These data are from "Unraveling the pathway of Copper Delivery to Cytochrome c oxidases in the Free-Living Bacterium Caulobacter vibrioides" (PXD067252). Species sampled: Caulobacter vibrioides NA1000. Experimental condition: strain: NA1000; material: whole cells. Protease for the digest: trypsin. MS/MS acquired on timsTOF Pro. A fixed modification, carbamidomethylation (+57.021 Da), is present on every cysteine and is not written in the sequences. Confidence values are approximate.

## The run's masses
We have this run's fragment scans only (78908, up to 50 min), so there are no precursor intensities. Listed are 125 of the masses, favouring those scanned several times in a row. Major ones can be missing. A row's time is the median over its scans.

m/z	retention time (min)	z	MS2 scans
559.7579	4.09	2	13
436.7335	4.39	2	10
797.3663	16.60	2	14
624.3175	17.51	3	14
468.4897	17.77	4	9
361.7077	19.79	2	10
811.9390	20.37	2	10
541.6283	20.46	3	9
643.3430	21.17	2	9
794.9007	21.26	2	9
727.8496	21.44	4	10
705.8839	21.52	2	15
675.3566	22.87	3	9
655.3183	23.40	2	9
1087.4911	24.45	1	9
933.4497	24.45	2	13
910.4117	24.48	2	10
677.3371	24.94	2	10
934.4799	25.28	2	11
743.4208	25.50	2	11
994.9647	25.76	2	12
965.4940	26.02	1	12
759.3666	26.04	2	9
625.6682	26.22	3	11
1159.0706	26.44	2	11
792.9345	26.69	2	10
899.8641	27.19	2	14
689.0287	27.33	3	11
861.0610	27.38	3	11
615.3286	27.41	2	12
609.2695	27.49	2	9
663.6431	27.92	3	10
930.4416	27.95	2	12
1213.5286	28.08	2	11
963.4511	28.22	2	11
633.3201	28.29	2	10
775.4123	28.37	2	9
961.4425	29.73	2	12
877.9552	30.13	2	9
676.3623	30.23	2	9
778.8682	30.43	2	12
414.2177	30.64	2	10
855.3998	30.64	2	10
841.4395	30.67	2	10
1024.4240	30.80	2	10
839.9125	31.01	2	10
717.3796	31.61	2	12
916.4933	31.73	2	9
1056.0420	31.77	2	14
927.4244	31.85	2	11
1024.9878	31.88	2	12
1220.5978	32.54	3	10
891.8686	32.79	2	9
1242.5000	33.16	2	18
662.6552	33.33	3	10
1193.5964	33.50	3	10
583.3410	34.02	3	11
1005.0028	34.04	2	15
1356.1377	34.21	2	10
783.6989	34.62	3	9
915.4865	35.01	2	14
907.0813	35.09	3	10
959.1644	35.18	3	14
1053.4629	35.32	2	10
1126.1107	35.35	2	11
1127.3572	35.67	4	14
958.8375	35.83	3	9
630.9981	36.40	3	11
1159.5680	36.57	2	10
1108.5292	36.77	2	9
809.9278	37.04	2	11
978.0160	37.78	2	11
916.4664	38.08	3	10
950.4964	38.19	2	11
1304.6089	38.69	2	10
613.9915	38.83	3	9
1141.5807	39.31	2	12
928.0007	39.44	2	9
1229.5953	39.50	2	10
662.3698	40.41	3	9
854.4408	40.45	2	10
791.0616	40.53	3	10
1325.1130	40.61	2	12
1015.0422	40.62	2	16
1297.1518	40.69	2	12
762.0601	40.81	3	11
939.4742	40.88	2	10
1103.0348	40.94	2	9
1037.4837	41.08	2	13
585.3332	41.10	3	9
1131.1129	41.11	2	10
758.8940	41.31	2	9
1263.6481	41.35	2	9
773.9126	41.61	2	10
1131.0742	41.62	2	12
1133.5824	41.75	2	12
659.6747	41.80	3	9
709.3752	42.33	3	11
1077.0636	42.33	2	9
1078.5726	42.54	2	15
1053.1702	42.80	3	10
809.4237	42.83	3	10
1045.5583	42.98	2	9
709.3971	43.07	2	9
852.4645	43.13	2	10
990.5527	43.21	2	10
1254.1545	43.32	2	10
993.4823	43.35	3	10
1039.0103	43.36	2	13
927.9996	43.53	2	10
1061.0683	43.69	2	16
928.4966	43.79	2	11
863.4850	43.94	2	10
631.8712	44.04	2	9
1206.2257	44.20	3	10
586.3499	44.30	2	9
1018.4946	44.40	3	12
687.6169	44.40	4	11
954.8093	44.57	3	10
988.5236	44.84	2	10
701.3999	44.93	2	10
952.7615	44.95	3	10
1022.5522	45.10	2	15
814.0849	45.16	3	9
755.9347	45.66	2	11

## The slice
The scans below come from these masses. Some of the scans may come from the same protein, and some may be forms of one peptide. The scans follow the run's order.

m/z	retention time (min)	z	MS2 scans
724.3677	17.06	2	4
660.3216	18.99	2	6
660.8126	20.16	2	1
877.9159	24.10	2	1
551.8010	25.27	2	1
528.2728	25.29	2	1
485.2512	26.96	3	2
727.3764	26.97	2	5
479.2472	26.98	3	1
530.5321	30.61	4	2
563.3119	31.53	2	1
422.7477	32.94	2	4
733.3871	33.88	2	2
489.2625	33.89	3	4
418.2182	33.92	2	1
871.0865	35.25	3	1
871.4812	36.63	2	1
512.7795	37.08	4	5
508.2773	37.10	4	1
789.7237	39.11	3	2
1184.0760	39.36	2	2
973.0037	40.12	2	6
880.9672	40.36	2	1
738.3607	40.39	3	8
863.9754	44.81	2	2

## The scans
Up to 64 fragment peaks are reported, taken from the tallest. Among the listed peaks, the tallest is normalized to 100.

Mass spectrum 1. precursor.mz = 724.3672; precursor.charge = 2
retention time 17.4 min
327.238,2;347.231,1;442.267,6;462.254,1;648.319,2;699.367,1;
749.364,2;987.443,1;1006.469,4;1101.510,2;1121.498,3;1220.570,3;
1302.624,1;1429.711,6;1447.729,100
Assigned peaks:
- 347.23: y3 +LSK
- 462.25: y4 +D
- 648.32: y6 +GE
- 749.36: y7 +T
- 1006.47: y9 +QE
- 1121.50: y10 +D
- 1220.57: y11 +V
- 327.24: b3 +KVV
- 442.27: b4 +D
- 699.37: b6 +QE
- 1101.51: b10
- 1302.62: y12-NH3
- 1447.73: precursor
Top candidate: KVVDQETGEDLSK 0.99

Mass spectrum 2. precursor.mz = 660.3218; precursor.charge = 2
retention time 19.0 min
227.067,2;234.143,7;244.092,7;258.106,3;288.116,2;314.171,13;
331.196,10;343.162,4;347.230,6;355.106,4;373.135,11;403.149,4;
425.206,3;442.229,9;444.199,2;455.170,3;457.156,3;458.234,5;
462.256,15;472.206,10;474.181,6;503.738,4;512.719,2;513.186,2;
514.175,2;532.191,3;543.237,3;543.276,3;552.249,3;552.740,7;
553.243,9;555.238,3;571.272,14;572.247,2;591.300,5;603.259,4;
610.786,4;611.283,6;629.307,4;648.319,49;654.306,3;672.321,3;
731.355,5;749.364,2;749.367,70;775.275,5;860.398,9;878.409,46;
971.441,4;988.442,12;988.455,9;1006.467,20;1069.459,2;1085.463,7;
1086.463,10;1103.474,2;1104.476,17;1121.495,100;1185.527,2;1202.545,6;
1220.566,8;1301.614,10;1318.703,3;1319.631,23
Relative to scan 1, this peptide measures about 128.09 Da lighter. Shared peaks include scan 1's y3, y4, y6, y7, y9, y10 and y11. Moved by the same mass: scan 1's b4 to 314.17 (b3 here), b6 to 571.27 (b5 here).
Assigned peaks:
- 234.14: y2 +SK
- 347.23: y3 +L
- 462.26: y4 +D
- 591.30: y5 +E
- 648.32: y6 +G
- 749.37: y7 +T
- 878.41: y8 +E
- 1006.47: y9 +Q
- 503.74: y9 2+
- 1121.50: y10 +D
- 1220.57: y11 +V
- 610.79: y11 2+
- 314.17: b3 +VVD
- 442.23: b4 +Q
- 571.27: b5 +E
- 672.32: b6 +T
- 731.36: y7-H2O
- 860.40: y8-H2O
- 988.46: y9-H2O
- 1104.48: y10-NH3
- 552.25: y10-H2O 2+
- 552.74: y10-NH3 2+
- 1202.55: y11-H2O
- 425.21: b4-NH3
- 654.31: b6-H2O
- 1069.46: b10-NH3
- 543.28: a5
- 1319.63: precursor
- 244.09: DQ internal
- 258.11: QE internal
- 288.12: ETG internal
- 343.16: VDQ internal
- 373.14: DQE internal
- 403.15: TGED internal
- 472.21: VDQE internal
- 474.18: DQET internal
- 553.24: y10-NH3 2+ isotope
- 611.28: y11 2+ isotope
Top candidate: VVDQETGEDLSK 0.99

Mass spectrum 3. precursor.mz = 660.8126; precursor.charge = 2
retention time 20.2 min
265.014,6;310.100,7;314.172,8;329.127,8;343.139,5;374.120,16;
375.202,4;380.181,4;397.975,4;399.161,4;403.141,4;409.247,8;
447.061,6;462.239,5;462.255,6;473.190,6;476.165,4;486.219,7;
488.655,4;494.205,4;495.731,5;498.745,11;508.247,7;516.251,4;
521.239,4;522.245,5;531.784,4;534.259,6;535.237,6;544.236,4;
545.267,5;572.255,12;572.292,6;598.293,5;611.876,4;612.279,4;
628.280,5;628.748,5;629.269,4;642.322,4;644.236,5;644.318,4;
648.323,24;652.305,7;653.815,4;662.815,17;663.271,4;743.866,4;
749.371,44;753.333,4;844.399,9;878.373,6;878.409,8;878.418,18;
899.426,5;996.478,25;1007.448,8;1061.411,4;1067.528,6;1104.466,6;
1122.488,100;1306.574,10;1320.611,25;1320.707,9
Relative to scan 2, this peptide measures about 0.98 Da heavier. Recurring here: scan 2's b3, y4, y6, y7 and y8. Shifted by that mass: scan 2's b5 to 572.26, y9 to 1007.45, y10 to 1122.49.
Assigned peaks:
- 462.26: y4
- 648.32: y6 +GE
- 749.37: y7 +T
- 878.41: y8 +E
- 1007.45: y9 +Q(deam)
- 1122.49: y10 +D
- 314.17: b3 +VVD
- 572.26: b5 +Q(deam)E
- 1104.47: y10-H2O
- 652.31: precursor-NH3 2+
- 1320.61: precursor
- 374.12: DQ(deam)E internal
- 473.19: VDQ(deam)E internal
Top candidate: VVDQ(deam)ETGEDLSK 0.99

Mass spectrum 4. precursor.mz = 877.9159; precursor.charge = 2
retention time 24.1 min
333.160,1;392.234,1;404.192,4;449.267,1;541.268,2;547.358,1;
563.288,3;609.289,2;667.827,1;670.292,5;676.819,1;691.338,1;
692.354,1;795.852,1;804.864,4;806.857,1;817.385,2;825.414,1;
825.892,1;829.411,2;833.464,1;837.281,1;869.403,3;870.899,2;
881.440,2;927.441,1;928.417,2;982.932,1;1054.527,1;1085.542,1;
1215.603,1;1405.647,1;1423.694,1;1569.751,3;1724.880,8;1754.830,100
Assigned peaks:
- 563.29: y5
- 691.34: y6 +Q
- 1085.54: y10
- 1569.75: y14
- 333.16: b3 +NAF
- 404.19: b4 +A
- 670.29: b6 +HE
- 927.44: b9 +SGI
- 804.86: b15 2+
- 1405.65: y13-NH3
- 795.85: b15-H2O 2+
- 869.40: precursor-NH3 2+
- 1754.83: precursor
Top candidate: NAFAHESGIHQDGMLK 0.99

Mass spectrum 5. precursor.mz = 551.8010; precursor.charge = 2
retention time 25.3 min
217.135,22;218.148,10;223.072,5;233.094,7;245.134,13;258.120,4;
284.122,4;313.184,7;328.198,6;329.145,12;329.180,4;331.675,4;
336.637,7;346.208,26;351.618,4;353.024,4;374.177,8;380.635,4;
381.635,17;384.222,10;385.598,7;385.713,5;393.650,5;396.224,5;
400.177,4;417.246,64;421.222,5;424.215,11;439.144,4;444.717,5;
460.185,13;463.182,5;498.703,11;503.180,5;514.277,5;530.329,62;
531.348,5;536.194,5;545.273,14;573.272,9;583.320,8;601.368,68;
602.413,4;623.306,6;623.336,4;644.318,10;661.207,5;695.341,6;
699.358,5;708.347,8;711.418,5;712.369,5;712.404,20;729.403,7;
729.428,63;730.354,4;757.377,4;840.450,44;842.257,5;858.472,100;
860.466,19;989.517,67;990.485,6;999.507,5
Assigned peaks:
- 218.15: y2 +AK
- 346.21: y3 +Q
- 417.25: y4 +A
- 530.33: y5 +L
- 601.37: y6 +A
- 729.43: y7 +Q
- 858.47: y8 +E
- 989.52: y9 +M
- 245.13: b2 +IM
- 374.18: b3 +E
- 573.27: b5 +QA
- 757.38: b7 +LA
- 328.20: y3-H2O
- 329.18: y3-NH3
- 712.40: y7-NH3
- 840.45: y8-H2O
- 421.22: y8-NH3 2+
- 217.14: a2
- 545.27: a5
- 729.40: a7
- 329.15: EQA internal
- 460.19: MEQA internal
Top candidate: IMEQALAQAK 0.99

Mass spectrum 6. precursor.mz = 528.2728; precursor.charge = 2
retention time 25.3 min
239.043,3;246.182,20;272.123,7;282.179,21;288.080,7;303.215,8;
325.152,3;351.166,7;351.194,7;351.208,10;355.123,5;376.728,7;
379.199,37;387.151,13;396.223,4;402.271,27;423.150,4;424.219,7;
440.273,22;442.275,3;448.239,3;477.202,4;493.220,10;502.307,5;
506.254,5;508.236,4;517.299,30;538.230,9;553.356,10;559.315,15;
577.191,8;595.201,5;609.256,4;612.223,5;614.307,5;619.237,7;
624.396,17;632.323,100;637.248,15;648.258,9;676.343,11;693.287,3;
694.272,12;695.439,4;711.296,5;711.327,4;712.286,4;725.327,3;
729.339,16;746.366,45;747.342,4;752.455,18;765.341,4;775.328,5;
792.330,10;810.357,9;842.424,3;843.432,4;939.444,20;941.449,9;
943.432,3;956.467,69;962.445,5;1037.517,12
Assigned peaks:
- 246.18: y2 +VK
- 402.27: y4 +GV
- 517.30: y5 +D
- 632.32: y6 +D
- 746.37: y7 +N
- 956.47: y9 +D(-h2o)I
- 424.22: b4
- 711.30: b7 +DDG
- 810.36: b8 +V
- 614.31: y6-H2O
- 729.34: y7-NH3
- 842.42: y8-NH3
- 939.44: y9-NH3
- 637.25: b6-NH3
- 693.29: b7-H2O
- 694.27: b7-NH3
- 282.18: a3
- 396.22: a4
- 272.12: DGV internal
- 288.08: DDG internal
- 325.15: D(-h2o)IN internal
- 387.15: DDGV internal
Top candidate: VD(-h2o)INDDGVVK 0.90

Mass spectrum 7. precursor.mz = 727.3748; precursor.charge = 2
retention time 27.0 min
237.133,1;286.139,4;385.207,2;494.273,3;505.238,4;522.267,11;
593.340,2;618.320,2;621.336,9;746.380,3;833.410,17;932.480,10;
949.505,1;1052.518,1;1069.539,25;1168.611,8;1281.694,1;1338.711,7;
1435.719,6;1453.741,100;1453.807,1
Assigned peaks:
- 505.24: y4
- 618.32: y5 +I
- 746.38: y6 +Q
- 833.41: y7 +S
- 932.48: y8 +V
- 1069.54: y9 +H
- 1168.61: y10 +V
- 1281.69: y11 +L
- 1338.71: y12 +G
- 286.14: b3 +DGL
- 385.21: b4 +V
- 522.27: b5 +H
- 621.34: b6 +V
- 949.51: b9 +SQI
- 1052.52: y9-NH3
- 494.27: a5
- 593.34: a6
- 1453.74: precursor
- 237.13: VH internal
Top candidate: DGLVHVSQISNER 0.99

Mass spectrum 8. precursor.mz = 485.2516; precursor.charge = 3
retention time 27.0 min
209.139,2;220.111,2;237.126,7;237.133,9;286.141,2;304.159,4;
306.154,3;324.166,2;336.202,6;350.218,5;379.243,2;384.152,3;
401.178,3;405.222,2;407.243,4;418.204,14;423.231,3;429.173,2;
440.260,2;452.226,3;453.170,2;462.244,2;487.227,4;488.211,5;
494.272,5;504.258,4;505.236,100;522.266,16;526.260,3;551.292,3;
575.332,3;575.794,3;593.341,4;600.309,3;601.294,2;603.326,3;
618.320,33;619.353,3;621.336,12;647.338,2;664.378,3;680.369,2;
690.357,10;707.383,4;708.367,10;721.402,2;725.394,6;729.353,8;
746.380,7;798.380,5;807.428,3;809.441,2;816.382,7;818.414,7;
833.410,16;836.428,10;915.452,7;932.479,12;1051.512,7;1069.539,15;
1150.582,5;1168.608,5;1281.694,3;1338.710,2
The same neutral mass as scan 7, in a different charge state and at about the same time. Shared peaks include scan 7's y5, y6, y7, y8, y9, y10, y11 and y12.
Assigned peaks:
- 304.16: y2 +ER
- 418.20: y3 +N
- 505.24: y4 +S
- 618.32: y5 +I
- 746.38: y6 +Q
- 833.41: y7 +S
- 932.48: y8 +V
- 1069.54: y9 +H
- 1168.61: y10 +V
- 1281.69: y11 +L
- 1338.71: y12 +G
- 286.14: b3 +DGL
- 522.27: b5 +VH
- 621.34: b6 +V
- 708.37: b7 +S
- 836.43: b8 +Q
- 1150.58: b11 +ISN
- 575.79: b11 2+
- 401.18: y3-NH3
- 487.23: y4-H2O
- 488.21: y4-NH3
- 600.31: y5-H2O
- 601.29: y5-NH3
- 729.35: y6-NH3
- 816.38: y7-NH3
- 915.45: y8-NH3
- 504.26: b5-H2O
- 603.33: b6-H2O
- 690.36: b7-H2O
- 818.41: b8-H2O
- 494.27: a5
- 593.34: a6
- 680.37: a7
- 209.14: VH-CO internal
- 237.13: VH internal
- 306.15: HVS-H2O internal
- 324.17: HVS internal
- 336.20: VHV internal
- 350.22: LVH internal
- 407.24: GLVH internal
- 452.23: HVSQ internal
Top candidate: DGLVHVSQISNER 0.99

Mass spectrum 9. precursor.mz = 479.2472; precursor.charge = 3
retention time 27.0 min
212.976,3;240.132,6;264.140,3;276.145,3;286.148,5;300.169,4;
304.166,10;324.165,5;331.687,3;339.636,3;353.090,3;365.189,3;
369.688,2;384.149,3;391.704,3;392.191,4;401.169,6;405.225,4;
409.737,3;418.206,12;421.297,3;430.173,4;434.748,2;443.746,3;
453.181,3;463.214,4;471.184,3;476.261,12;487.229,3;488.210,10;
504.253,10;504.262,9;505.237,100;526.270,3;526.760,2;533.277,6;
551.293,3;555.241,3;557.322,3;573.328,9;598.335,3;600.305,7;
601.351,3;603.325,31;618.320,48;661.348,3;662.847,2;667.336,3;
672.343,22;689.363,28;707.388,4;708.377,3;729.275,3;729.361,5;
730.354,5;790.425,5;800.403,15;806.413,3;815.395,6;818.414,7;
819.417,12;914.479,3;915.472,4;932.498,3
Relative to scan 8, this peptide measures about 18.01 Da lighter. Shared peaks include that scan's y2, y3, y4 and y5. Moved by the same mass: that scan's b8 to 818.41, y7 to 815.40, y8 to 914.48.
Assigned peaks:
- 304.17: y2 +ER
- 418.21: y3 +N
- 505.24: y4 +S
- 618.32: y5 +I
- 815.40: y7 +S(-h2o)Q
- 914.48: y8 +V
- 526.27: y9 2+ +H
- 818.41: b8
- 286.15: y2-H2O
- 487.23: y4-H2O
- 488.21: y4-NH3
- 600.31: y5-H2O
- 729.36: y6-NH3
- 504.25: b5-H2O
- 603.33: b6-H2O
- 672.34: b7-H2O
- 800.40: b8-H2O
- 790.43: a8
- 405.23: VHVS(-h2o) internal
Top candidate: DGLVHVS(-h2o)QISNER 0.80; else D(-h2o)GLVHVSQISNER 0.05
These differ only in where the modification sits.

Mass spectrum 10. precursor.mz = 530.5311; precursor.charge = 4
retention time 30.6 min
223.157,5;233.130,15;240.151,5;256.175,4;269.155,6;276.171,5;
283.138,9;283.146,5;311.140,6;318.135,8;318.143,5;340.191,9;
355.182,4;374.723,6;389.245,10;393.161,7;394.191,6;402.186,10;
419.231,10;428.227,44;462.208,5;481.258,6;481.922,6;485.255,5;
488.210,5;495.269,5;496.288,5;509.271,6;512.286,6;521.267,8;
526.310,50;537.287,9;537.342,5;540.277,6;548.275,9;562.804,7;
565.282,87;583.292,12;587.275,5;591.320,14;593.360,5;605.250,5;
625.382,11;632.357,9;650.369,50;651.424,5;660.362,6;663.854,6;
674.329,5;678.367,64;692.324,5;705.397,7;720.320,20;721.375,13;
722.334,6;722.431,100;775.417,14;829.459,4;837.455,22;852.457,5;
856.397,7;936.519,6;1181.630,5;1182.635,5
Assigned peaks:
- 276.17: y2 +TR
- 389.25: y3 +I
- 526.31: y4 +H
- 625.38: y5 +V
- 722.43: y6 +P
- 837.46: y7 +D
- 419.23: y7 2+
- 936.52: y8 +V
- 512.29: y9 2+ +S
- 562.80: y10 2+ +T
- 1181.63: y11 +G
- 591.32: y11 2+
- 721.38: y13 2+ +PY
- 481.26: y13 3+
- 256.18: b2 +VR
- 428.23: b4 +GD
- 565.28: b5 +H
- 283.15: b5 2+
- 678.37: b6 +L
- 775.42: b7 +P
- 705.40: y6-NH3
- 663.85: y12-H2O 2+
- 660.36: b6-H2O
- 540.28: b10-NH3 2+
- 583.29: b11-H2O 2+
- 537.29: a5
- 650.37: a6
- 318.14: PYG internal
- 1182.64: y11 isotope
Top candidate: VRGDHLPYGTSVDPVHITR 0.99

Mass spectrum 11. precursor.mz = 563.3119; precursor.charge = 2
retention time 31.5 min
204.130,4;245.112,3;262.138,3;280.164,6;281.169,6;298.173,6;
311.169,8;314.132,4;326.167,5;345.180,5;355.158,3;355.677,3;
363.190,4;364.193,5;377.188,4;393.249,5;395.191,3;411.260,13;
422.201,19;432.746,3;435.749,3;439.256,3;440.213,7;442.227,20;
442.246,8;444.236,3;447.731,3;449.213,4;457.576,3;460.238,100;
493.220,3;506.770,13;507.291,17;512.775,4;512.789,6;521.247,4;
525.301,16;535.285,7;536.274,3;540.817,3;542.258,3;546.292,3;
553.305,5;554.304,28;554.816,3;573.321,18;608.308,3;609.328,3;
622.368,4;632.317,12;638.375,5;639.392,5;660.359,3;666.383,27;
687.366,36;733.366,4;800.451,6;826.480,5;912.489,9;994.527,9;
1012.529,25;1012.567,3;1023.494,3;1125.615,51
Assigned peaks:
- 262.14: y2 +DK
- 363.19: y3 +T
- 460.24: y4 +P
- 573.32: y5 +I
- 687.37: y6 +N
- 800.45: y7 +I
- 442.25: y8 2+ +T(-h2o)
- 1012.53: y9 +E
- 506.77: y9 2+
- 326.17: b3 +IET(-h2o)
- 439.26: b4 +I
- 553.31: b5 +N
- 666.38: b6 +I
- 245.11: y2-NH3
- 345.18: y3-H2O
- 442.23: y4-H2O
- 994.53: y9-H2O
- 535.29: b5-H2O
- 536.27: b5-NH3
- 298.17: a3
- 411.26: a4
- 525.30: a5
- 554.30: precursor-H2O 2+
- 1125.62: precursor
- 311.17: T(-h2o)IN internal
- 314.13: PTD internal
- 440.21: ET(-h2o)IN internal
Top candidate: IET(-h2o)INIPTDK 0.80; else IE(-h2o)TINIPTDK 0.05
These differ only in where the modification sits.

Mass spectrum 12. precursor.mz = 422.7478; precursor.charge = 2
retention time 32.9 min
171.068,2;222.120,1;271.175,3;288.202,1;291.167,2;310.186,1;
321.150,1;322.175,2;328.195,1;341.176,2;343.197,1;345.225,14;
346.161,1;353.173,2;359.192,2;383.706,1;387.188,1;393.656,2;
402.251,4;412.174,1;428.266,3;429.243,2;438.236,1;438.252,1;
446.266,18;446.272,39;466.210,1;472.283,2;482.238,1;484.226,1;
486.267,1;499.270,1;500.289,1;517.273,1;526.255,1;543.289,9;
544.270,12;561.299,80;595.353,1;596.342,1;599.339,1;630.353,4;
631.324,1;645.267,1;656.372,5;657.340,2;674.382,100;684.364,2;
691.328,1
Assigned peaks:
- 288.20: y2 +LR
- 345.23: y3 +G
- 446.27: y4 +T
- 561.30: y5 +D
- 674.38: y6 +L
- 271.18: y2-NH3
- 328.20: y3-NH3
- 428.27: y4-H2O
- 429.24: y4-NH3
- 543.29: y5-H2O
- 544.27: y5-NH3
- 656.37: y6-H2O
- 387.19: LDTG internal
Top candidate: GILDTGLR 0.99

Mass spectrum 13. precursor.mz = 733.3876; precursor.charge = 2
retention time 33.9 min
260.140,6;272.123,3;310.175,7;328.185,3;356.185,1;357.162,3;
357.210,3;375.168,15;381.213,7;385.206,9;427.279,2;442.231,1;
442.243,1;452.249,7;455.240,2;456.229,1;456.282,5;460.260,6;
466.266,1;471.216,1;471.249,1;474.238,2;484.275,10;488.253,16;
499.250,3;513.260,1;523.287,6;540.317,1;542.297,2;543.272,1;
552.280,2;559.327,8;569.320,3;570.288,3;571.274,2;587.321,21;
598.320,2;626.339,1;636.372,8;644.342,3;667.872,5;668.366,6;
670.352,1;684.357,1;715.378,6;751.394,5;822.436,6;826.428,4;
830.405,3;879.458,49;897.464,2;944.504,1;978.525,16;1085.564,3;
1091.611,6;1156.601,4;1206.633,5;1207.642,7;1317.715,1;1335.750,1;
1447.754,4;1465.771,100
Assigned peaks:
- 310.18: y2 +YK
- 381.21: y3 +A
- 452.25: y4 +A
- 523.29: y5 +A
- 636.37: y6 +I
- 751.39: y7 +D
- 822.44: y8 +A
- 879.46: y9 +G
- 978.53: y10 +V
- 1091.61: y11 +L
- 1206.63: y12 +D
- 667.87: y13 2+ +K
- 260.14: b2 +MK
- 375.17: b3 +D
- 488.25: b4 +L
- 587.32: b5 +V
- 644.34: b6 +G
- 715.38: b7 +A
- 830.41: b8 +D
- 1085.56: b11 +IAA
- 1156.60: b12 +A
- 1317.72: y13-NH3
- 357.16: b3-H2O
- 570.29: b5-NH3
- 499.25: b10-NH3 2+
- 460.26: a4
- 559.33: a5
- 1465.77: precursor
- 328.19: DLV internal
- 357.21: KDL internal
- 385.21: DLVG internal
- 456.28: KDLV internal
Top candidate: MKDLVGADIAAAYK 0.99

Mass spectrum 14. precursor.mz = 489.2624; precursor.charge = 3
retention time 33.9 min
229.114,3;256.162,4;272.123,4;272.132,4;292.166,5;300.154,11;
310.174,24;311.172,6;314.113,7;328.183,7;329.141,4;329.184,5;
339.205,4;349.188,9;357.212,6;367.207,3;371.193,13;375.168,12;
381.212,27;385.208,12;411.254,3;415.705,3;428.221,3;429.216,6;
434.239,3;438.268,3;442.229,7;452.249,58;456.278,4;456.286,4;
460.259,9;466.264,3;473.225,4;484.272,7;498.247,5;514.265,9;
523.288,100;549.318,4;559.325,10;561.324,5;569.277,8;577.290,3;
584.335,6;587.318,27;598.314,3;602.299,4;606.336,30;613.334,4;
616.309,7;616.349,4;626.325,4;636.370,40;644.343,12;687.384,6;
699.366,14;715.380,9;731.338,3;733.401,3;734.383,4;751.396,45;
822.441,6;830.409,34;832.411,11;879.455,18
Same neutral mass as scan 13, in a different charge state and at about the same time. The peaks in common include scan 13's y2, y3, y4, y5, y6, y7, y8 and y9.
Assigned peaks:
- 310.17: y2 +YK
- 381.21: y3 +A
- 452.25: y4 +A
- 523.29: y5 +A
- 636.37: y6 +I
- 751.40: y7 +D
- 822.44: y8 +A
- 879.46: y9 +G
- 375.17: b3 +MKD
- 587.32: b5 +LV
- 644.34: b6 +G
- 715.38: b7 +A
- 830.41: b8 +D
- 415.71: b8 2+
- 292.17: y2-H2O
- 434.24: y4-H2O
- 626.33: b6-H2O
- 349.19: b7-H2O 2+
- 559.33: a5
- 616.35: a6
- 687.38: a7
- 300.15: ADI internal
- 328.18: DLV internal
- 357.21: KDL internal
- 371.19: ADIA internal
- 385.21: DLVG internal
- 456.28: KDLV internal
Top candidate: MKDLVGADIAAAYK 0.99

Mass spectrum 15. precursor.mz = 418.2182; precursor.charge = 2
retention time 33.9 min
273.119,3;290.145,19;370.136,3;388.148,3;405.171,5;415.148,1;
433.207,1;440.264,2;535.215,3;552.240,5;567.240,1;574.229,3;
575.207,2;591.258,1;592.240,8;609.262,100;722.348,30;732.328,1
Assigned peaks:
- 290.15: y2 +DR
- 405.17: y3 +D
- 552.24: y4 +F
- 609.26: y5 +G
- 722.35: y6 +L
- 273.12: y2-NH3
- 388.15: y3-NH3
- 535.22: y4-NH3
- 591.26: y5-H2O
- 592.24: y5-NH3
- 433.21: LGFD internal
Top candidate: LLGFDDR 0.99

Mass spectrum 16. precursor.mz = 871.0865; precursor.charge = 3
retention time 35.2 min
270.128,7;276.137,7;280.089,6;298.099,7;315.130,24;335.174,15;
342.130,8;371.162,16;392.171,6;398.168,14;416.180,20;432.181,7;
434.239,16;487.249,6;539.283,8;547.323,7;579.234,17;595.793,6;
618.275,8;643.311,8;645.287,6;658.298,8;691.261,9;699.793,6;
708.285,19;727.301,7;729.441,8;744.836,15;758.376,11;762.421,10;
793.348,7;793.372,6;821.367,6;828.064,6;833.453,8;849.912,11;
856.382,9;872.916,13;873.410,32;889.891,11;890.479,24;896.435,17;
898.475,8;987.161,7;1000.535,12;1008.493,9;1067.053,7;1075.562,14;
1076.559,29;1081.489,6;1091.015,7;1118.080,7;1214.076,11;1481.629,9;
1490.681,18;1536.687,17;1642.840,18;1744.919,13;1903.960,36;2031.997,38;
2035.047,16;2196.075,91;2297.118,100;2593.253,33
Assigned peaks:
- 335.17: y3 +MGK
- 434.24: y4 +V
- 547.32: y5 +L
- 762.42: y7 +TN
- 833.45: y8 +A
- 890.48: y9 +G
- 1075.56: y11 +GQ
- 758.38: y15 2+
- 1903.96: y18 +IM(ox)K
- 2196.08: y20 +YE
- 2297.12: y21 +T
- 315.13: b3 +NAE
- 416.18: b4 +T
- 579.23: b5 +Y
- 708.29: b6 +E
- 821.37: b7 +I
- 1536.69: b13
- 889.89: b16 2+ +GQG
- 1000.54: y10-H2O
- 1008.49: y19-NH3 2+
- 298.10: b3-NH3
- 398.17: b4-H2O
- 691.26: b6-NH3
- 793.37: a7
- 276.14: M(ox)K internal
- 342.13: PED internal
Top candidate: NAETYEIM(ox)KPEDVGQGATNLVMGK 0.99

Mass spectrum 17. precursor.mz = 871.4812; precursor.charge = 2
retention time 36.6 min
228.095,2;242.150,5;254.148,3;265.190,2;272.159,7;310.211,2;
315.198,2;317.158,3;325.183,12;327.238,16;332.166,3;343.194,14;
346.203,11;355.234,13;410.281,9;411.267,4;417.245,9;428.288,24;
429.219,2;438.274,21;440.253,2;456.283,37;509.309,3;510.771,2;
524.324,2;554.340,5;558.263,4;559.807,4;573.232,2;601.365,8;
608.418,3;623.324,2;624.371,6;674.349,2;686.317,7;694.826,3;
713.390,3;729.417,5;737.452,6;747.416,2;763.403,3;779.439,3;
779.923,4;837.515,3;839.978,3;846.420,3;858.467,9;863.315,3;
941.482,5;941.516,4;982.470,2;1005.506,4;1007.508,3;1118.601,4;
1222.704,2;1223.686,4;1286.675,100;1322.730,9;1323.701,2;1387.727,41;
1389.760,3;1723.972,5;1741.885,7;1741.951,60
Against scan 5, the neutral mass is about 639.36 Da heavier. The peaks in common include scan 5's y3, y4, y6, y7 and y8.
Assigned peaks:
- 346.20: y3 +QAK
- 417.25: y4 +A
- 601.37: y6 +AL
- 729.42: y7 +Q
- 858.47: y8 +E
- 1005.51: y9 +M(ox)
- 1118.60: y10 +I
- 559.81: y10 2+
- 1286.68: y12 +PA
- 1387.73: y13 +T
- 242.15: b3 +IAG
- 355.23: b4 +I
- 456.28: b5 +T
- 624.37: b7 +PA
- 737.45: b8 +I
- 438.27: b5-H2O
- 327.24: a4
- 428.29: a5
- 1741.95: precursor
- 254.15: GIT-H2O internal
- 272.16: GIT internal
- 332.17: AIM(ox) internal
- 429.22: PAIM(ox) internal
- 558.26: PAIM(ox)E internal
- 686.32: PAIM(ox)EQ internal
Top candidate: IAGITPAIM(ox)EQALAQAK 0.99

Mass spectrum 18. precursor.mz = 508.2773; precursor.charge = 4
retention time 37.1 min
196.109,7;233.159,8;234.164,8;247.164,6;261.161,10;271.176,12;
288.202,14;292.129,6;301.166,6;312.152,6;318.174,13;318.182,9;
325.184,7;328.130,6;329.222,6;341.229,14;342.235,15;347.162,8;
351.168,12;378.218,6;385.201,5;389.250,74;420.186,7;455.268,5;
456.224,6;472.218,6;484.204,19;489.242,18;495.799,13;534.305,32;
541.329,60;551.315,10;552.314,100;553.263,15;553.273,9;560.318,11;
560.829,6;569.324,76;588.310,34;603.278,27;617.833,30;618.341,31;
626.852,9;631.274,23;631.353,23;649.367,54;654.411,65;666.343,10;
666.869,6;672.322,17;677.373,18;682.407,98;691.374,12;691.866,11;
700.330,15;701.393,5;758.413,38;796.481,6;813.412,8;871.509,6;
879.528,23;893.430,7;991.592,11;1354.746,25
Assigned peaks:
- 288.20: y2 +IR
- 389.25: y3 +T
- 552.31: y4 +Y
- 649.37: y5 +P
- 325.18: y5 2+
- 341.23: b3 +ALR
- 569.32: b5 +PM
- 682.41: b6 +L
- 495.80: b9 2+ +PT(-h2o)K
- 560.32: b10 2+ +E
- 617.83: b11 2+ +D
- 691.37: b12 2+ +F
- 271.18: y2-NH3
- 534.31: y4-H2O
- 631.35: y5-H2O
- 666.34: y11-NH3 2+
- 551.32: b5-H2O
- 541.33: a5
- 654.41: a6
- 677.37: precursor 3+
- 385.20: RPM internal
- 553.26: PT(-h2o)KED internal
- 700.33: PT(-h2o)KEDF internal
- 618.34: b11 2+ isotope
Top candidate: ALRPMLPT(-h2o)KEDFPYTIR 0.80; else ALRPMLPTKE(-h2o)DFPYTIR 0.05
These differ only in where the modification sits.

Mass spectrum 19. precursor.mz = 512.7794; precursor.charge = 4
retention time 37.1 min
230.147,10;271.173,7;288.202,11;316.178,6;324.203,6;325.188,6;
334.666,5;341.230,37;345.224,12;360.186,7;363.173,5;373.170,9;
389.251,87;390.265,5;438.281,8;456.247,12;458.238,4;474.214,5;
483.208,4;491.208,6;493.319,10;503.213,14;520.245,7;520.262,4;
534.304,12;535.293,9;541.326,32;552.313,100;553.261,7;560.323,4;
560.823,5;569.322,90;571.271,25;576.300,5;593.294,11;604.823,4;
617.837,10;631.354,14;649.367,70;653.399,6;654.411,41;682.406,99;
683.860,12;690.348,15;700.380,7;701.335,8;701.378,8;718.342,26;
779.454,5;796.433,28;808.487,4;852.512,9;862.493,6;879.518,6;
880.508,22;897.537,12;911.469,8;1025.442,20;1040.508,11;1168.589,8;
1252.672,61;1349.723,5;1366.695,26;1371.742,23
Assigned peaks:
- 288.20: y2 +IR
- 389.25: y3 +T
- 552.31: y4 +Y
- 649.37: y5 +P
- 325.19: y5 2+
- 796.43: y6 +F
- 911.47: y7 +D
- 1040.51: y8 +E
- 1168.59: y9 +K
- 1366.70: y11 +PT
- 683.86: y11 2+
- 456.25: y11 3+
- 341.23: b3 +ALR
- 438.28: b4 +P
- 569.32: b5 +M
- 682.41: b6 +L
- 779.45: b7 +P
- 880.51: b8 +T
- 1252.67: b11 +KED
- 700.38: b12 2+ +F
- 271.17: y2-NH3
- 534.30: y4-H2O
- 535.29: y4-NH3
- 631.35: y5-H2O
- 316.18: y5-H2O 2+
- 576.30: y9-NH3 2+
- 324.20: b3-NH3
- 862.49: b8-H2O
- 560.32: b10-H2O 2+
- 560.82: b10-NH3 2+
- 617.84: b11-H2O 2+
- 541.33: a5
- 654.41: a6
- 852.51: a8
- 373.17: KED internal
- 571.27: PTKED internal
- 718.34: PTKEDF internal
Top candidate: ALRPMLPTKEDFPYTIR 0.99

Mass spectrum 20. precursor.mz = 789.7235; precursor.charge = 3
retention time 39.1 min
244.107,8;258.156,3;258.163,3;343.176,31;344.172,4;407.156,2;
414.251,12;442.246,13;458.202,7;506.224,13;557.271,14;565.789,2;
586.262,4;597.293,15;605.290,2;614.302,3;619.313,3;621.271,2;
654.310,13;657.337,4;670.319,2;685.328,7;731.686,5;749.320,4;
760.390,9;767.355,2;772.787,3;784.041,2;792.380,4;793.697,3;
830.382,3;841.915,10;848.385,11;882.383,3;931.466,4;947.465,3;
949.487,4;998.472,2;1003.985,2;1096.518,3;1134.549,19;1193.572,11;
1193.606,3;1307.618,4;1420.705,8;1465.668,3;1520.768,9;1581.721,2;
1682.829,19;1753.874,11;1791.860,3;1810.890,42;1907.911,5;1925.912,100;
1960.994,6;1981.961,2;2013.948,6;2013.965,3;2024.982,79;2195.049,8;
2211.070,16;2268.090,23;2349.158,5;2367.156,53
Assigned peaks:
- 767.36: y6
- 882.38: y7 +D
- 1096.52: y9 +TL
- 1193.57: y10 +P
- 597.29: y10 2+
- 1307.62: y11 +N
- 654.31: y11 2+
- 1420.71: y12 +L
- 760.39: y13 2+ +V
- 1682.83: y14 +Y
- 841.92: y14 2+
- 1753.87: y15 +A
- 1810.89: y16 +G
- 1925.91: y17 +D
- 2024.98: y18 +V
- 2211.07: y19 +W
- 2268.09: y20 +G
- 1134.55: y20 2+
- 343.18: b3 +VGW
- 442.25: b4 +V
- 557.27: b5 +D
- 614.30: b6 +G
- 685.33: b7 +A
- 848.39: b8 +Y
- 947.47: b9 +V
- 1907.91: y17-H2O
- 1960.99: y18-CH4SO
- 1003.99: y18-H2O 2+
- 830.38: b8-H2O
- 414.25: a4
- 657.34: a7
- 784.04: precursor-NH3 3+
- 2367.16: precursor
- 244.11: GW internal
- 407.16: DGAY internal
- 458.20: GWVD internal
Top candidate: VGWVDGAYVLNPTLDEM(ox)KESK 0.99

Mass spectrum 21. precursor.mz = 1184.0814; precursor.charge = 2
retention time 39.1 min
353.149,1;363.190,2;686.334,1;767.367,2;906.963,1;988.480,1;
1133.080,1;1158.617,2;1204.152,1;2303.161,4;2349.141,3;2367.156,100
Assigned peaks:
- 363.19: y3 +ESK
- 767.37: y6 +EM(ox)K
- 2367.16: precursor
Top candidate: VGWVDGAYVLNPTLDEM(ox)KESK 0.60

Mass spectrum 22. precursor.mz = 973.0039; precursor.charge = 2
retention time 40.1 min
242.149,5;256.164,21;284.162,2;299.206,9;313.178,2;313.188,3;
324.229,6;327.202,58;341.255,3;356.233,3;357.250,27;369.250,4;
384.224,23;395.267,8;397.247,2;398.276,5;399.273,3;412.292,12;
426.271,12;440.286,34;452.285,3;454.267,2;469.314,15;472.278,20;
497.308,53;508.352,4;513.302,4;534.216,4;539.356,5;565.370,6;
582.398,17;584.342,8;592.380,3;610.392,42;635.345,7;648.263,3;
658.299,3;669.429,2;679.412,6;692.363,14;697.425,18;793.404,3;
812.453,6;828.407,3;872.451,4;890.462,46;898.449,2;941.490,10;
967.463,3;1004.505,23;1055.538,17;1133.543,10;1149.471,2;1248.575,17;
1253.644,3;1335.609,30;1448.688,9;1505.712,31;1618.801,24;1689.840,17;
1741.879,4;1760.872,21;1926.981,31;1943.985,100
Assigned peaks:
- 357.25: y3 +PLK
- 472.28: y4 +D
- 635.35: y5 +Y
- 692.36: y6 +G
- 793.40: y7 +T
- 890.46: y8 +P
- 1004.51: y9 +N
- 1133.54: y10 +E
- 1248.58: y11 +D
- 1335.61: y12 +S
- 1448.69: y13 +L
- 1505.71: y14 +G
- 1618.80: y15 +L
- 1689.84: y16 +A
- 1760.87: y17 +A
- 256.16: b3 +AIA
- 327.20: b4 +A
- 440.29: b5 +L
- 497.31: b6 +G
- 610.39: b7 +L
- 697.43: b8 +S
- 812.45: b9 +D
- 941.49: b10 +E
- 1055.54: b11 +N
- 1253.64: b13 +PT
- 454.27: y4-H2O
- 872.45: y8-H2O
- 592.38: b7-H2O
- 679.41: b8-H2O
- 299.21: a4
- 412.29: a5
- 469.31: a6
- 582.40: a7
- 669.43: a8
- 242.15: ALG internal
- 313.19: AALG internal
- 369.25: IAAL internal
- 534.22: PTGYD internal
Top candidate: AIAALGLSDENPTGYDPLK 0.99

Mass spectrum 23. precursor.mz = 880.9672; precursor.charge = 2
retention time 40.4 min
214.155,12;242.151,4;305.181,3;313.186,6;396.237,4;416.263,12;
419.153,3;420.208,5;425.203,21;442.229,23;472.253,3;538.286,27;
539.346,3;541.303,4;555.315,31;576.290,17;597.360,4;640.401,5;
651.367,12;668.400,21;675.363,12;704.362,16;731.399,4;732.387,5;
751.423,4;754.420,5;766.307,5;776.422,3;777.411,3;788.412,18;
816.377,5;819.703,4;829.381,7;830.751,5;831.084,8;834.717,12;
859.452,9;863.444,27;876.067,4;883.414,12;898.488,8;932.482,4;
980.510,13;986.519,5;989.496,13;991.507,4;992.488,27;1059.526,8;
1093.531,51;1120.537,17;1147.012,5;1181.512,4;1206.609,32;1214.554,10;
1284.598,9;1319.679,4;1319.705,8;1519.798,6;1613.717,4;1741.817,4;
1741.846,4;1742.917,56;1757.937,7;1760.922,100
Assigned peaks:
- 416.26: y4
- 576.29: y5 +C
- 675.36: y6 +V
- 776.42: y7 +T
- 863.44: y8 +S
- 992.49: y9 +E
- 1093.53: y10 +T
- 1206.61: y11 +I
- 1319.71: y12 +L
- 1519.80: y14 +AE
- 242.15: b2 +QI
- 313.19: b3 +A
- 442.23: b4 +E
- 555.32: b5 +L
- 668.40: b6 +I
- 898.49: b8 +TE
- 425.20: b4-NH3
- 538.29: b5-NH3
- 651.37: b6-NH3
- 214.16: a2
- 640.40: a6
- 1760.92: precursor
Top candidate: QIAELITESTVCGLAR 0.99

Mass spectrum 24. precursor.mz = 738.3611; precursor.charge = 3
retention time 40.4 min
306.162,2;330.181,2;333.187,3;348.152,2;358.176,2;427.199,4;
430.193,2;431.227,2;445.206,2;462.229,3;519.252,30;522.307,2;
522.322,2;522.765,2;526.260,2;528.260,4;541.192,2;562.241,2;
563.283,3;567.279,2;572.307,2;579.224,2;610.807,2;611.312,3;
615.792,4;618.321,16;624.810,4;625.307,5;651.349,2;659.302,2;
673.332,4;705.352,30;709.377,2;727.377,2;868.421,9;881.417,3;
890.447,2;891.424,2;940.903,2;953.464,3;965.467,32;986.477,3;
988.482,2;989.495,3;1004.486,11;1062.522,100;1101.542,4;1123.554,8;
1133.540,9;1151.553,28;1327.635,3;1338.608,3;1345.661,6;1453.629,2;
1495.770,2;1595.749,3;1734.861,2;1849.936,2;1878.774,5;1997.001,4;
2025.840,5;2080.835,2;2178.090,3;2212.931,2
Assigned peaks:
- 333.19: y3 +TGR
- 462.23: y4 +E
- 519.25: y5 +G
- 618.32: y6 +V
- 705.35: y7 +S
- 868.42: y8 +Y
- 965.47: y9 +P
- 1062.52: y10 +P
- 1849.94: y16
- 1997.00: y17 +F
- 727.38: b6
- 890.45: b7 +Y
- 1004.49: b8 +N
- 1151.55: b9 +F
- 624.81: b10 2+ +P
- 1345.66: b11 +P
- 673.33: b11 2+
- 1595.75: b13 +YS
- 445.21: y4-NH3
- 522.77: y10-H2O 2+
- 572.31: b5-H2O
- 709.38: b6-H2O
- 986.48: b8-H2O
- 1133.54: b9-H2O
- 567.28: b9-H2O 2+
- 615.79: b10-H2O 2+
- 1327.64: b11-H2O
- 1123.55: a9
- 358.18: PPY internal
- 528.26: LHYN internal
- 562.24: HYNF internal
- 625.31: b10 2+ isotope
Top candidate: ESFLLHYNFPPYSVGETGR 0.99
Looks chimeric with: WFFDYDAADEADDEPLHR (3+, m/z 737.98): y7 881.42, y13 1453.63, y16 1878.77, y17 2025.84

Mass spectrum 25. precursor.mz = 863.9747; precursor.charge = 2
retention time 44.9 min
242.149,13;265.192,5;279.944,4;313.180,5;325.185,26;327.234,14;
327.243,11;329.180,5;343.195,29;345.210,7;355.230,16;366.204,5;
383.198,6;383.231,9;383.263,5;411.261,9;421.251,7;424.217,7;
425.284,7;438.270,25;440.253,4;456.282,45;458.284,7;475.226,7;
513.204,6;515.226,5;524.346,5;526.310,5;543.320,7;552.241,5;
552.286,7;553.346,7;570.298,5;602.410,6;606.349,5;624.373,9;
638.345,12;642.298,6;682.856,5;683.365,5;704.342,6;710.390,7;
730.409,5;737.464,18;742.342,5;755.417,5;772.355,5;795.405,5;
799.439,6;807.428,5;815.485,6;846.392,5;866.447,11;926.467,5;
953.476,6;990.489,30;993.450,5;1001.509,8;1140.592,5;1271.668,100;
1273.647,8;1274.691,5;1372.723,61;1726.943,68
Relative to scan 17, this peptide measures about 15.01 Da lighter. Recurring here: scan 17's b3, b4, b5, b7 and b8. Moved by the same mass: that scan's y9 to 990.49, y12 to 1271.67, y13 to 1372.72.
Assigned peaks:
- 730.41: y7
- 990.49: y9 +ME
- 552.29: y10 2+ +I
- 1271.67: y12 +PA
- 1372.72: y13 +T
- 807.43: y16 2+ +AGI
- 242.15: b3 +IAG
- 355.23: b4 +I
- 456.28: b5 +T
- 624.37: b7 +PA
- 737.46: b8 +I
- 329.18: y3-NH3
- 438.27: b5-H2O
- 606.35: b7-H2O
- 1726.94: precursor
- 343.20: AGIT internal
- 383.23: ITPA internal
Top candidate: IAGITPAIMEQ(deam)ALAQAK 0.55; else IAGITPAIMEQALAQ(deam)AK 0.30
These differ only in where the modification sits.

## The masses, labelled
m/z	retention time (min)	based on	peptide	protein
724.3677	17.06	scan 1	KVVDQETGEDLSK	pnp
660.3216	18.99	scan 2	VVDQETGEDLSK	pnp
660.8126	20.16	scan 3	VVDQ(deam)ETGEDLSK	pnp
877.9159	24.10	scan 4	NAFAHESGIHQDGMLK	leuA
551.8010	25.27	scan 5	IMEQALAQAK	pnp
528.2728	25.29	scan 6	VD(-h2o)INDDGVVK	pnp
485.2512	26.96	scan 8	DGLVHVSQISNER	pnp
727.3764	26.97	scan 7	DGLVHVSQISNER	pnp
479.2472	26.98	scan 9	DGLVHVS(-h2o)QISNER (site uncertain)	pnp
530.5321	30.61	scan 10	VRGDHLPYGTSVDPVHITR	leuA
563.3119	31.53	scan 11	IET(-h2o)INIPTDK (site uncertain)	pnp
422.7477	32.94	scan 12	GILDTGLR	pnp
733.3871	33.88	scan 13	MKDLVGADIAAAYK	pnp
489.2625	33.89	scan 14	MKDLVGADIAAAYK	pnp
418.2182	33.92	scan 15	LLGFDDR	pnp
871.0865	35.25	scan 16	NAETYEIM(ox)KPEDVGQGATNLVMGK	leuA
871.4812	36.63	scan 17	IAGITPAIM(ox)EQALAQAK	pnp
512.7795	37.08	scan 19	ALRPMLPTKEDFPYTIR	pnp
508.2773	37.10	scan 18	ALRPMLPT(-h2o)KEDFPYTIR (site uncertain)	pnp
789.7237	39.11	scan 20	VGWVDGAYVLNPTLDEM(ox)KESK	pnp
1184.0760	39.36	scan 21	VGWVDGAYVLNPTLDEM(ox)KESK (uncertain)	pnp, if the peptide is right
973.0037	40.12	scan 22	AIAALGLSDENPTGYDPLK	pnp
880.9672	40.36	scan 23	QIAELITESTVCGLAR	leuA
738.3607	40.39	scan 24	ESFLLHYNFPPYSVGETGR	pnp
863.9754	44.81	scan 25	IAGITPAIMEQ(deam)ALAQAK (site uncertain)	pnp

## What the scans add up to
- Scans 1, 2, 3, 5, 6, 7, 8, 9, 11, 12, 13, 14, 15, 17, 18, 19, 20, 22, 24 and 25: 14 peptides of Polyribonucleotide nucleotidyltransferase (pnp, B8GWZ0). These scans cover residues 154-174, 245-258, 276-294, 310-317, 376-394, 412-428, 513-529, 557-566, 589-598, 648-660, 678-684 and 692-704 of its 712 residues. Scan 21 may belong here too.
- Scans 4, 10, 16 and 23: 4 peptides of 2-isopropylmalate synthase (leuA, B8H607). These scans cover residues 70-85, 260-278 and 301-340 of its 524 residues.